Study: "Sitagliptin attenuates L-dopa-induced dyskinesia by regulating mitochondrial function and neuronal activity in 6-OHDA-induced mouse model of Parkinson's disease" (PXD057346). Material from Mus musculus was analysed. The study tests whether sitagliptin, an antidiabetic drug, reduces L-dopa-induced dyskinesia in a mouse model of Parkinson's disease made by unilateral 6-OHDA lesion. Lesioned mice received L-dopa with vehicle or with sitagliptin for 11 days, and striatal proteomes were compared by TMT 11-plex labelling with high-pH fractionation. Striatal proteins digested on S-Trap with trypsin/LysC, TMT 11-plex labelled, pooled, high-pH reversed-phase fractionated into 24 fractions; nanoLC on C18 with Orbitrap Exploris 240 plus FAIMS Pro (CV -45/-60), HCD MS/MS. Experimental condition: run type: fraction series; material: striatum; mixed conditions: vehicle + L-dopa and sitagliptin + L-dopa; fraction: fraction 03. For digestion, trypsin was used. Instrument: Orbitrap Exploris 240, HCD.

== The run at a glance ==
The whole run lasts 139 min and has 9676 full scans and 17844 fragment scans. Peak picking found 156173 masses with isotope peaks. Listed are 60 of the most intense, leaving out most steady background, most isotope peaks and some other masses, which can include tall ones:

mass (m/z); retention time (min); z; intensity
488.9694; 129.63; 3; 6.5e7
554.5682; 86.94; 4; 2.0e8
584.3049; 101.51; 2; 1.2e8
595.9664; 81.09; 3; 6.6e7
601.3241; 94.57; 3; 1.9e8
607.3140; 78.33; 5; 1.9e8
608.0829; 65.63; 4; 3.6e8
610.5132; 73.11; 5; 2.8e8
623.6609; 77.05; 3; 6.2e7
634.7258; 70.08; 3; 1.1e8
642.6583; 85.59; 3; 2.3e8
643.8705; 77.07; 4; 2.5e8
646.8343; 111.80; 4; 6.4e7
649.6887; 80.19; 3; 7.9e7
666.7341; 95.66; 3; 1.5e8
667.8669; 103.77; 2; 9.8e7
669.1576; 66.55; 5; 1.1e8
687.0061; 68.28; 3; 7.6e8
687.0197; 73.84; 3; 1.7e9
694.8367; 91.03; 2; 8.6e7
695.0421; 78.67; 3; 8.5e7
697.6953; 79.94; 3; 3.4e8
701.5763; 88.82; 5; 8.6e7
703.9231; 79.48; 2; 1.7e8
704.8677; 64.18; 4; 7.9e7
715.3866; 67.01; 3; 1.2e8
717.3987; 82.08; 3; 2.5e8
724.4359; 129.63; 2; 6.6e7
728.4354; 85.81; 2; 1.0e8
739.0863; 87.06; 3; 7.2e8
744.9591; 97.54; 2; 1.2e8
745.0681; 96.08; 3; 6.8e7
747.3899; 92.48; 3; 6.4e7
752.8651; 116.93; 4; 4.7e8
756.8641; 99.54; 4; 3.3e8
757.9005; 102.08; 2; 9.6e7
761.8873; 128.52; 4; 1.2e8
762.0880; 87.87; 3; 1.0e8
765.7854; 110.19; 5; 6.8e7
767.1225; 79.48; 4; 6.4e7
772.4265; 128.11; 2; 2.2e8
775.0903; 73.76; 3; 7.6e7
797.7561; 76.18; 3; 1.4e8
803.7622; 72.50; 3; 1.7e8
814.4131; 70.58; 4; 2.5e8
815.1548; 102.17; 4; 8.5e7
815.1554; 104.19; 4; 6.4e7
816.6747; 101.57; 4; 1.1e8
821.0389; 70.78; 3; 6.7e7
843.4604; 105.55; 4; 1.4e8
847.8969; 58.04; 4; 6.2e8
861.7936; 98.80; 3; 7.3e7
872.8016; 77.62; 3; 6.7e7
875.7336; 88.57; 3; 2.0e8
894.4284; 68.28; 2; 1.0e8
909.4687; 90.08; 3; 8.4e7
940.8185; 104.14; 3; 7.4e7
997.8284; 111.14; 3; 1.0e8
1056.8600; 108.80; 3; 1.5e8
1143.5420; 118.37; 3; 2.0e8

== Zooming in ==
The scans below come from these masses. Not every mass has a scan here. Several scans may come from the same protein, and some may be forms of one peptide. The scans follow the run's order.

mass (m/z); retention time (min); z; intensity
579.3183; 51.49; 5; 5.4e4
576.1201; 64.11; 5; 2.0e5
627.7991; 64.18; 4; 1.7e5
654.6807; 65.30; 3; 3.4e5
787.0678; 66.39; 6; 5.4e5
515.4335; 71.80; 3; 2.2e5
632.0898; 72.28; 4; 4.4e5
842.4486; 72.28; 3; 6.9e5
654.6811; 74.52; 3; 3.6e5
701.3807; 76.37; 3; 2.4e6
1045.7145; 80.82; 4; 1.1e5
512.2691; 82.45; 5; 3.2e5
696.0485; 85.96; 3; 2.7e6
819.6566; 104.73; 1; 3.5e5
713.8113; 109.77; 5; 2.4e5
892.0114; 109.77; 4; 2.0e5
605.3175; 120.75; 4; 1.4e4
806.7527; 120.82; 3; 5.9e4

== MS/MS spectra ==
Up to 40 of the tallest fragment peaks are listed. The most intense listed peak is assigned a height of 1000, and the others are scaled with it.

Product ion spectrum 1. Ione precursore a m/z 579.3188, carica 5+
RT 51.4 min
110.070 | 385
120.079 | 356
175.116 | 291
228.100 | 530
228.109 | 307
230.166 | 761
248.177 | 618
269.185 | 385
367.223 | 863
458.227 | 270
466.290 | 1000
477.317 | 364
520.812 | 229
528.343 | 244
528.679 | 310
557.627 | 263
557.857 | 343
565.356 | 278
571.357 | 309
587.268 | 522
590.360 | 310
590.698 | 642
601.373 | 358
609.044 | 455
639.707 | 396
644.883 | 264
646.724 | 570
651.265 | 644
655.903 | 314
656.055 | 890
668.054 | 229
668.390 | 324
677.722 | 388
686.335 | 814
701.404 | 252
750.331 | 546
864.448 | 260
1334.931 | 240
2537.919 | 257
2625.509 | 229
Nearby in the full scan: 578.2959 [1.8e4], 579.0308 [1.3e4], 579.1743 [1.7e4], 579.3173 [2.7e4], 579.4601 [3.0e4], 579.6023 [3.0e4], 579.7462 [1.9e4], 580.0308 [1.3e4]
Peak assignments:
175.116 → y1+ +R
651.265 → y5+
750.331 → y6+ +V
367.223 → b1+ +(tmt)-H
466.290 → b2+ +V
565.356 → b3+ +V
528.343 → b8+++
571.357 → b9+++ +E
590.360 → b10+++ +G
458.227 → y4-CH4SO+
587.268 → y5-CH4SO+
686.335 → y6-CH4SO+
110.070 → H immonium
120.079 → F immonium
230.166 → whole tag
528.679 → b8+++ iso1
590.698 → b10+++ iso1
Interpretation: (tmt)-HVVFGK(tmt)VK(tmt)EGM(ox)NIVEAM(ox)ER
Match confidence: 90%

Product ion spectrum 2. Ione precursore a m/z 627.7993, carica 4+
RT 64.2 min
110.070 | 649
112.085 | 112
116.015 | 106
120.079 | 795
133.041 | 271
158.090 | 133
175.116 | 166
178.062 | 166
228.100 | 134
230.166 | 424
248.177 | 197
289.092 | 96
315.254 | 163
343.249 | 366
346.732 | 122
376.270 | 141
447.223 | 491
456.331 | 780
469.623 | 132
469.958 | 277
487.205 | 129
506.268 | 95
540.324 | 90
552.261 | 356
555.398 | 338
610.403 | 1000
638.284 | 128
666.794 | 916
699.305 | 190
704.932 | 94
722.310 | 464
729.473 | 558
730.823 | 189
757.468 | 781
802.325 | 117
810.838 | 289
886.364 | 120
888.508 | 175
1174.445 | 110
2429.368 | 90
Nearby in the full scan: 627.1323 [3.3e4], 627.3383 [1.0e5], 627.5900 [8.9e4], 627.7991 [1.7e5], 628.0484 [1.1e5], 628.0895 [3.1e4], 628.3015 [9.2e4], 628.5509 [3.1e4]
Peak assignments:
175.116 → y1+ +R
447.223 → y5+
699.305 → y7+ +HN(deam)
552.261 → y10++ +FTR
638.284 → y12++ +GD
666.794 → y13++ +G
730.823 → y14++ +Q
810.838 → y15++ +C(cam)
343.249 → b1+ +(tmt)-I
456.331 → b2+ +I
610.403 → b4+ +PG
757.468 → b5+ +F
888.508 → b6+ +M
158.090 → y1-NH3+
722.310 → y14-NH3++
802.325 → y15-NH3++
315.254 → a1+
729.473 → a5+
289.092 → int C(cam)Q
110.070 → H immonium
112.085 → R-NH3 immonium
120.079 → F immonium
133.041 → C(cam) immonium
230.166 → whole tag
Interpretation: (tmt)-IIPGFMC(cam)QGGDFTRHN(deam)GTGGR
Match confidence: 98%

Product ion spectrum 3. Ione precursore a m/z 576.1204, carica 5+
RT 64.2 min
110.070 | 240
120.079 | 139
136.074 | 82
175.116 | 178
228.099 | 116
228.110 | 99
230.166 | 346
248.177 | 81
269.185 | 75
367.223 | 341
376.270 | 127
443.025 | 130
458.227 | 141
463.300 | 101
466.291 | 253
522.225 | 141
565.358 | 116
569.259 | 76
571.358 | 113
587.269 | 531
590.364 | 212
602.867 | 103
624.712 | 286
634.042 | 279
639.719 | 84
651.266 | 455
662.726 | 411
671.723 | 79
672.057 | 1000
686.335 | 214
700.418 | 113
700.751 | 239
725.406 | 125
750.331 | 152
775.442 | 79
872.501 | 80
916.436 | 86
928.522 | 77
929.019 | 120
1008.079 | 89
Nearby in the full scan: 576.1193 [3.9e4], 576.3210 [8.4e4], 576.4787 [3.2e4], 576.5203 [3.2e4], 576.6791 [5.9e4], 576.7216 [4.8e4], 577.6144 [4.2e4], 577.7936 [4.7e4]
Relative to scan 1, the neutral mass is about 15.99 Da lighter. Recurring here: scan 1's b1+, b2+, b3+, b9+++, b10+++, y1+, y5+ and y6+.
Peak assignments:
175.116 → y1+ +R
522.225 → y4+ +AM(ox)E
651.266 → y5+ +E
750.331 → y6+ +V
367.223 → b1+ +(tmt)-H
466.291 → b2+ +V
565.358 → b3+ +V
571.358 → b9+++
590.364 → b10+++ +G
634.042 → b11+++ +M
672.057 → b12+++ +N
458.227 → y4-CH4SO+
587.269 → y5-CH4SO+
686.335 → y6-CH4SO+
110.070 → H immonium
120.079 → F immonium
230.166 → whole tag
Interpretation: (tmt)-HVVFGK(tmt)VK(tmt)EGMNIVEAM(ox)ER
Match confidence: 99%

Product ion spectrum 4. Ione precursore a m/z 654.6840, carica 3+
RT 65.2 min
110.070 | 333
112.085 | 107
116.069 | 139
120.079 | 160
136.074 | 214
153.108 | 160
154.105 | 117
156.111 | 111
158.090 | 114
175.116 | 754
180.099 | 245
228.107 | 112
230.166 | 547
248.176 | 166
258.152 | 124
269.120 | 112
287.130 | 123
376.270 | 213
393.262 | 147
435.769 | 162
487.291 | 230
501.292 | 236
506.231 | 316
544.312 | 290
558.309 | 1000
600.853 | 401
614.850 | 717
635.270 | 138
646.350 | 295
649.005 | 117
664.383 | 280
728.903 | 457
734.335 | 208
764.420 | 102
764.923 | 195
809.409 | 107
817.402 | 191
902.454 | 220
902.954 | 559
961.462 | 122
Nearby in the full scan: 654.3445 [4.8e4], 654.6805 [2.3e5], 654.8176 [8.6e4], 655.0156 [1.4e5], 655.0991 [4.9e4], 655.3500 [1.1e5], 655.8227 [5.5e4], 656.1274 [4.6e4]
Peak assignments:
175.116 → y1+ +R
506.231 → y4+ +AME
635.270 → y5+ +E
734.335 → y6+ +V
961.462 → y8+ +NI
817.402 → y12++
501.292 → b5++
558.309 → b6++ +N
614.850 → b7++ +I
664.383 → b8++ +V
728.903 → b9++ +E
764.420 → b10++ +A
158.090 → y1-NH3+
287.130 → y2-NH3+
649.005 → precursor-NH3+++
112.085 → R-NH3 immonium
230.166 → whole tag
Interpretation: (tmt)-VK(tmt)E(-h2o)GM(ox)NIVEAMER
Match confidence: 85%

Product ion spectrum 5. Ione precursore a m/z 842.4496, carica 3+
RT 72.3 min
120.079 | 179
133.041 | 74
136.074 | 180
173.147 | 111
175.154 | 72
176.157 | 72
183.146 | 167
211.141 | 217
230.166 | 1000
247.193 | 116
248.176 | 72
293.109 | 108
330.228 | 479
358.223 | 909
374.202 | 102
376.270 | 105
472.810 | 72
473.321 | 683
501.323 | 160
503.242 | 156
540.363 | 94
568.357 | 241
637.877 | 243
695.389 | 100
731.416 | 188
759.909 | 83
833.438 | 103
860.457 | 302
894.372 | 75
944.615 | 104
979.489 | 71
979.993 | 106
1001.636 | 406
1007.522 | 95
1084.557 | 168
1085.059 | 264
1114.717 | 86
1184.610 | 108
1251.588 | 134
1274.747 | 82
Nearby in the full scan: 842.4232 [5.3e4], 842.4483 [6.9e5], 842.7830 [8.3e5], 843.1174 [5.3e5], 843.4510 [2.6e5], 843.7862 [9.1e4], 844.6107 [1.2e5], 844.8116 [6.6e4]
Peak assignments:
376.270 → y1+ +K(tmt)
473.321 → y2+ +P
944.615 → y5+ +GGK(tmt)
472.810 → y5++
1001.636 → y6+ +G
501.323 → y6++
1114.717 → y7+ +L
1274.747 → y8+ +C(cam)
637.877 → y8++
695.389 → y9++ +D
759.909 → y10++ +E
833.438 → y11++ +F
979.489 → y13++ +YE
1084.557 → y15++ +PL
358.223 → b1+ +(tmt)-Q
568.357 → b3+ +PL
731.416 → b4+ +Y
860.457 → b5+ +E
1007.522 → b6+ +F
1251.588 → b8+ +ED
330.228 → a1+
540.363 → a3+
183.146 → int PL-CO
211.141 → int PL
293.109 → int YE
374.202 → int PLY
503.242 → int PLYE
120.079 → F immonium
133.041 → C(cam) immonium
136.074 → Y immonium
230.166 → whole tag
979.993 → y13++ iso1
1085.059 → y15++ iso1
Interpretation: (tmt)-QPLYEFEDC(cam)LGGGK(tmt)PK(tmt)
Match confidence: 99%

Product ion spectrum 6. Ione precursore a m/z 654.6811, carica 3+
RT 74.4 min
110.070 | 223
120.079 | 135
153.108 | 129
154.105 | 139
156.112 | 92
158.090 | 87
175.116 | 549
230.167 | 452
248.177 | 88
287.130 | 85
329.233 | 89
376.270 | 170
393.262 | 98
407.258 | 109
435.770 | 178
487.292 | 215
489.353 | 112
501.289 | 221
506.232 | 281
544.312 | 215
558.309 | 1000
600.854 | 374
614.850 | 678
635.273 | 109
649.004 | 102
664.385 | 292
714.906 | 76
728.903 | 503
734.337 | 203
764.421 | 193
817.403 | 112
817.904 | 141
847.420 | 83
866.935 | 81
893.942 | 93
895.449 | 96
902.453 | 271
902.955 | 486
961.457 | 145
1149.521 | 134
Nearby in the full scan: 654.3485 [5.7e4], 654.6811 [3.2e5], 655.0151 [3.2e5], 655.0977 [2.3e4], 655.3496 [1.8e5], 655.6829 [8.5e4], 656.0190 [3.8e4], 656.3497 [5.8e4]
The same precursor as scan 4, but 9 min later. Shared peaks include that scan's b9++, b10++, y1+, y4+, y5+, y6+, y8+ and y12++.
Peak assignments:
175.116 → y1+ +R
506.232 → y4+ +AME
635.273 → y5+ +E
734.337 → y6+ +V
847.420 → y7+ +I
961.457 → y8+ +N
817.403 → y12++
329.233 → b1+ +(tmt)-V
501.289 → b5++
558.309 → b6++ +N
614.850 → b7++ +I
664.385 → b8++ +V
728.903 → b9++ +E
764.421 → b10++ +A
158.090 → y1-NH3+
287.130 → y2-NH3+
649.004 → precursor-NH3+++
230.167 → whole tag
817.904 → y12++ iso1
Interpretation: (tmt)-VK(tmt)E(-h2o)GM(ox)NIVEAMER
Match confidence: 90%

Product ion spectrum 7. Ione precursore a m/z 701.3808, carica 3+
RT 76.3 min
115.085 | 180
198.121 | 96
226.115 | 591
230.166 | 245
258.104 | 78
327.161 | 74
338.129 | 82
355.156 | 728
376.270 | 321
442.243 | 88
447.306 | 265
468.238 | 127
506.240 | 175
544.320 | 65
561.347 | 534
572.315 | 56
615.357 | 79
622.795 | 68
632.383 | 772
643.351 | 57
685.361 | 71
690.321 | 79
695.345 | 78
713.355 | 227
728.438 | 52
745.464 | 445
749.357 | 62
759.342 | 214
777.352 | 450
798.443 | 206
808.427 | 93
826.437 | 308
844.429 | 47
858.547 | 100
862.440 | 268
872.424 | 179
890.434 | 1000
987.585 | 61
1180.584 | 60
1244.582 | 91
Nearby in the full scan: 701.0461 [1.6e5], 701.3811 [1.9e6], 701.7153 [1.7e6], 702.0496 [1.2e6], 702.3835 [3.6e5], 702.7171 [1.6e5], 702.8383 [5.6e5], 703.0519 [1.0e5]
Peak assignments:
376.270 → y1+ +K(tmt)
447.306 → y2+ +A
561.347 → y3+ +N
632.383 → y4+ +A
745.464 → y5+ +I
858.547 → y6+ +I
987.585 → y7+ +E
506.240 → b2+ +(tmt)-M(ox)E
690.321 → b4+ +PS
777.352 → b5+ +S
890.434 → b6+ +L
1244.582 → b9+ +PQE
544.320 → y3-NH3+
615.357 → y4-NH3+
728.438 → y5-NH3+
442.243 → b2-CH4SO+
713.355 → b5-CH4SO+
759.342 → b5-H2O+
826.437 → b6-CH4SO+
872.424 → b6-H2O+
1180.584 → b9-CH4SO+
749.357 → a5+
862.440 → a6+
198.121 → int PQ-CO
226.115 → int PQ
258.104 → int QE
355.156 → int PQE
468.238 → int LPQE
230.166 → whole tag
Interpretation: (tmt)-M(ox)EPSSLPQEIIANAK(tmt)
Match confidence: 99%

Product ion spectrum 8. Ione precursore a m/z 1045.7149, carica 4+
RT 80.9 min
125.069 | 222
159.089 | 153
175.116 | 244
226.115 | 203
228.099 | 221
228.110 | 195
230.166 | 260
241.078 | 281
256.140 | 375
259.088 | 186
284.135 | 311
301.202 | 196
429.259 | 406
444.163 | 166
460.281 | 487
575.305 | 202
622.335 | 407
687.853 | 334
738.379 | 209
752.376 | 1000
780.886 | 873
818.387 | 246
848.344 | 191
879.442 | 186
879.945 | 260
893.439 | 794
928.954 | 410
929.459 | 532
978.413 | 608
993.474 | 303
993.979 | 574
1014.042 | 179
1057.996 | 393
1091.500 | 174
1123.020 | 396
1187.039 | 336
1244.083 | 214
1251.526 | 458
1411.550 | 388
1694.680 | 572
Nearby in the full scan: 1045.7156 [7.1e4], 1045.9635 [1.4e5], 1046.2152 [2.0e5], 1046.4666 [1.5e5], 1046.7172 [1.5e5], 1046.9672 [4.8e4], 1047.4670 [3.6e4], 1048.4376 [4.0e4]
Peak assignments:
175.116 → y1+ +R
460.281 → y4+ +ATL
575.305 → y5+ +D
818.387 → y7+ +NE
978.413 → y8+ +C(cam)
1091.500 → y9+ +I
1251.526 → y10+ +C(cam)
1411.550 → y11+ +C(cam)
1694.680 → y13+ +PW
301.202 → b1+ +(tmt)-A
429.259 → b2+ +Q
622.335 → b7++
687.853 → b8++ +M
752.376 → b9++ +E
780.886 → b10++ +G
893.439 → b12++ +PQ
928.954 → b13++ +A
993.474 → b14++ +E
1057.996 → b15++ +E
1187.039 → b17++ +EE
226.115 → int QP
241.078 → int EE-H2O
256.140 → int PW-CO
259.088 → int EE
284.135 → int PW
444.163 → int PWC(cam)
159.089 → W immonium
230.166 → whole tag
929.459 → b13++ iso1
993.979 → b14++ iso1
Interpretation: (tmt)-AQPC(cam)K(tmt)AEMEGPQAEEEELPWC(cam)C(cam)IC(cam)NEDATLR
Match confidence: 99%

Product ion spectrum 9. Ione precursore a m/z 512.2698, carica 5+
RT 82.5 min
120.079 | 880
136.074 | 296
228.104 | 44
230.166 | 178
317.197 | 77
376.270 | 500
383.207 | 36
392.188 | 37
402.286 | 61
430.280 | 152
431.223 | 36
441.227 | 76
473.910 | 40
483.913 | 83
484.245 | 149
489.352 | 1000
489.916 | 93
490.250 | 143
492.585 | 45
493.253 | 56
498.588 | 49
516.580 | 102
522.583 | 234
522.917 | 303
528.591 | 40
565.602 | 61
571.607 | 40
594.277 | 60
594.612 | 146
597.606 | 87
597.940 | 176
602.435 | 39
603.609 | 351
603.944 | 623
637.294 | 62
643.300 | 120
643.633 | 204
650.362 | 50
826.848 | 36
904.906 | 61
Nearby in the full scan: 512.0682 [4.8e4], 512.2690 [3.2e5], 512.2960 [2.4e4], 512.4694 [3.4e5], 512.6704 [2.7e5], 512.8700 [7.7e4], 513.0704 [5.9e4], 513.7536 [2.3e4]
Peak assignments:
376.270 → y1+ +K(tmt)
489.352 → y2+ +L
602.435 → y3+ +I
317.197 → b1+ +(tmt)-S
430.280 → b2+ +I
650.362 → b4+ +YG
904.906 → b11++
402.286 → a2+
120.079 → F immonium
136.074 → Y immonium
230.166 → whole tag
Interpretation: (tmt)-SIYGEK(tmt)FEDENFILK(tmt) with a calcium ion in place of two protons (+37.947 Da) (unlocalised)
Match confidence: 40%

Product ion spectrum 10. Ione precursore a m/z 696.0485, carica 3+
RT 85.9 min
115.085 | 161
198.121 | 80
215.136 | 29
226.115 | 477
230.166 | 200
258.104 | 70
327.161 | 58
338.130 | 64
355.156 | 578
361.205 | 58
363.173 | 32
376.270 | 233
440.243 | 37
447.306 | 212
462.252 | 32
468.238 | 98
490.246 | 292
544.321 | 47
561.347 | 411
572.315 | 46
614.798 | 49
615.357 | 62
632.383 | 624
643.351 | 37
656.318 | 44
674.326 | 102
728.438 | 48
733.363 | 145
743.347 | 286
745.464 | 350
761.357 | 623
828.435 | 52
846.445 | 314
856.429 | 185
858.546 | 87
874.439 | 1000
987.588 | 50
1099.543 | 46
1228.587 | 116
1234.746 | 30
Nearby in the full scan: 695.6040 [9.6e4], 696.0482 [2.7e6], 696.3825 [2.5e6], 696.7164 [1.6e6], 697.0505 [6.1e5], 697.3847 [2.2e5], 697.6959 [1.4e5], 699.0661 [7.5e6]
Compared with scan 7, this peptide measures about 16.00 Da lighter. Recurring here: that scan's y1+, y2+, y3+, y4+, y5+, y6+ and y7+. Moved by the same mass: scan 7's b2+ to 490.246, b4+ to 674.326, b5+ to 761.357, b6+ to 874.439, b9+ to 1228.587.
Peak assignments:
376.270 → y1+ +K(tmt)
447.306 → y2+ +A
561.347 → y3+ +N
632.383 → y4+ +A
745.464 → y5+ +I
858.546 → y6+ +I
987.588 → y7+ +E
361.205 → b1+ +(tmt)-M
490.246 → b2+ +E
674.326 → b4+ +PS
761.357 → b5+ +S
874.439 → b6+ +L
1099.543 → b8+ +PQ
1228.587 → b9+ +E
544.321 → y3-NH3+
615.357 → y4-NH3+
728.438 → y5-NH3+
656.318 → b4-H2O+
743.347 → b5-H2O+
856.429 → b6-H2O+
462.252 → a2+
733.363 → a5+
846.445 → a6+
198.121 → int PQ-CO
226.115 → int PQ
258.104 → int QE
355.156 → int PQE
468.238 → int LPQE
230.166 → whole tag
Interpretation: (tmt)-MEPSSLPQEIIANAK(tmt)
Match confidence: 99%

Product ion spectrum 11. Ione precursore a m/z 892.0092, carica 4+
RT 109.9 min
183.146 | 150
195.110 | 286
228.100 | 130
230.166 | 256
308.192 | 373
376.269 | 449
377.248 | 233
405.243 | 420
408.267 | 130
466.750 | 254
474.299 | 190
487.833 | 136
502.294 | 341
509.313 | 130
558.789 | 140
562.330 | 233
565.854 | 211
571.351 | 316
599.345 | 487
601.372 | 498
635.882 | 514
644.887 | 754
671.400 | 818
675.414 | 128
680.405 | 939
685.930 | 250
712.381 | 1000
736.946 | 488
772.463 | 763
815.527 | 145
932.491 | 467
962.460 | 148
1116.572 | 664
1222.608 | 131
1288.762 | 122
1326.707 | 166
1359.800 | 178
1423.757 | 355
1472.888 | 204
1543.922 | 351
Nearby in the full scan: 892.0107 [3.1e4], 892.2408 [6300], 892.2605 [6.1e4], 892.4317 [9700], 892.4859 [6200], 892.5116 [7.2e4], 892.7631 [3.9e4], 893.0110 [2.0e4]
Peak assignments:
376.269 → y1+ +K(tmt)
562.330 → y3+ +AD
675.414 → y4+ +L
932.491 → y6+ +PC(cam)
466.750 → y6++
1116.572 → y8+ +PS
558.789 → y8++
1326.707 → y10+ +PL
1423.757 → y11+ +P
712.381 → y11++
815.527 → b3+ +(tmt)-K(tmt)LD
408.267 → b3++
509.313 → b5++ +TT
565.854 → b6++ +L
601.372 → b7++ +A
1288.762 → b8+ +S
644.887 → b8++
1359.800 → b9+ +A
680.405 → b9++
1472.888 → b10+ +L
736.946 → b10++
1543.922 → b11+ +A
772.463 → b11++
635.882 → b8-H2O++
671.400 → b9-H2O++
195.110 → int PP
308.192 → int PPL
405.243 → int PPPL
502.294 → int PPPPL
599.345 → int PPPPPL
230.166 → whole tag
Interpretation: (tmt)-K(tmt)LDTTLASALAPPPPPLPPLPSPC(cam)LADK(tmt)
Match confidence: 99%

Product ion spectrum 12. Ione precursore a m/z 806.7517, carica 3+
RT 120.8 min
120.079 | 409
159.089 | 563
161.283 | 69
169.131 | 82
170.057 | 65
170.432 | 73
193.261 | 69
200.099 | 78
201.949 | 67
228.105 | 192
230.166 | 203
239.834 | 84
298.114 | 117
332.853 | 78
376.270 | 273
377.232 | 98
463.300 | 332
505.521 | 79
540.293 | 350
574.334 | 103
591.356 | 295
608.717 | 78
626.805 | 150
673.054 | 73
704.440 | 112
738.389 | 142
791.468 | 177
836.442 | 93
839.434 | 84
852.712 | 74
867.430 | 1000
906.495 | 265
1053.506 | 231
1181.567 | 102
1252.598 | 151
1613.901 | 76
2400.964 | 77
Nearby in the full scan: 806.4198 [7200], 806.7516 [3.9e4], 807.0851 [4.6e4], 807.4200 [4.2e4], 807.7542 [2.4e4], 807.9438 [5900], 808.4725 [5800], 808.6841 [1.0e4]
Peak assignments:
376.270 → y1+ +K(tmt)
463.300 → y2+ +S
591.356 → y3+ +Q
704.440 → y4+ +L
791.468 → y5+ +S
906.495 → y6+ +D
377.232 → b1+ +(tmt)-F
540.293 → b2+ +Y
738.389 → b4+ +PT
867.430 → b5+ +E
1053.506 → b6+ +W
1181.567 → b7+ +Q
1252.598 → b8+ +A
574.334 → y3-NH3+
839.434 → a5+
200.099 → int QA
120.079 → F immonium
159.089 → W immonium
230.166 → whole tag
Interpretation: (tmt)-FYPTEWQAFIDSLQSK(tmt)
Match confidence: 99%

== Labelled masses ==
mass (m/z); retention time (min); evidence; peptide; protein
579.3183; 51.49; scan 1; (tmt)-HVVFGK(tmt)VK(tmt)EGM(ox)NIVEAM(ox)ER; Ppia
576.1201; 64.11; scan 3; (tmt)-HVVFGK(tmt)VK(tmt)EGMNIVEAM(ox)ER; Ppia
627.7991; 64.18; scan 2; (tmt)-IIPGFMC(cam)QGGDFTRHN(deam)GTGGR; Ppia
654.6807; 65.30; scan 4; (tmt)-VK(tmt)E(-h2o)GM(ox)NIVEAMER; Ppia
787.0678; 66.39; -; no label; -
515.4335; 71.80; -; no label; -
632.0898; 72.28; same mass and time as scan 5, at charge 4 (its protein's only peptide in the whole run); (tmt)-QPLYEFEDC(cam)LGGGK(tmt)PK(tmt); Atg7 (rests on one peptide)
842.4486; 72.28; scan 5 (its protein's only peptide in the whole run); (tmt)-QPLYEFEDC(cam)LGGGK(tmt)PK(tmt); Atg7 (rests on one peptide)
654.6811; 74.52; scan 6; (tmt)-VK(tmt)E(-h2o)GM(ox)NIVEAMER; Ppia
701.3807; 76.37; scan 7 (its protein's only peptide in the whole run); (tmt)-M(ox)EPSSLPQEIIANAK(tmt); Cacna1e (rests on one peptide)
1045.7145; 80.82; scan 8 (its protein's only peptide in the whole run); (tmt)-AQPC(cam)K(tmt)AEMEGPQAEEEELPWC(cam)C(cam)IC(cam)NEDATLR; Zfyve19 (rests on one peptide)
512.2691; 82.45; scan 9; (tmt)-SIYGEK(tmt)FEDENFILK(tmt) with a calcium ion in place of two protons (+37.947 Da); the site is not settled (only a guess); Ppia, if the peptide is right
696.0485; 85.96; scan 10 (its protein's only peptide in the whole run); (tmt)-MEPSSLPQEIIANAK(tmt); Cacna1e (rests on one peptide)
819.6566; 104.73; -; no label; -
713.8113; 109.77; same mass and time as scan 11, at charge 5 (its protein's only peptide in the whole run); (tmt)-K(tmt)LDTTLASALAPPPPPLPPLPSPC(cam)LADK(tmt); Nhsl1 (rests on one peptide)
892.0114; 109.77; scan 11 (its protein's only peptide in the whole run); (tmt)-K(tmt)LDTTLASALAPPPPPLPPLPSPC(cam)LADK(tmt); Nhsl1 (rests on one peptide)
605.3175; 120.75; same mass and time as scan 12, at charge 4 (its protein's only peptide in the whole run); (tmt)-FYPTEWQAFIDSLQSK(tmt); Nop16 (rests on one peptide)
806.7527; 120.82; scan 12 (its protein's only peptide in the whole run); (tmt)-FYPTEWQAFIDSLQSK(tmt); Nop16 (rests on one peptide)

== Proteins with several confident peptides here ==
- Scans 1, 2, 3, 4 and 6: 3 peptides of Peptidyl-prolyl cis-trans isomerase A (Ppia, P17742). These scans cover residues 56-76 and 126-144 of its 164 residues. Scan 9 may belong here too.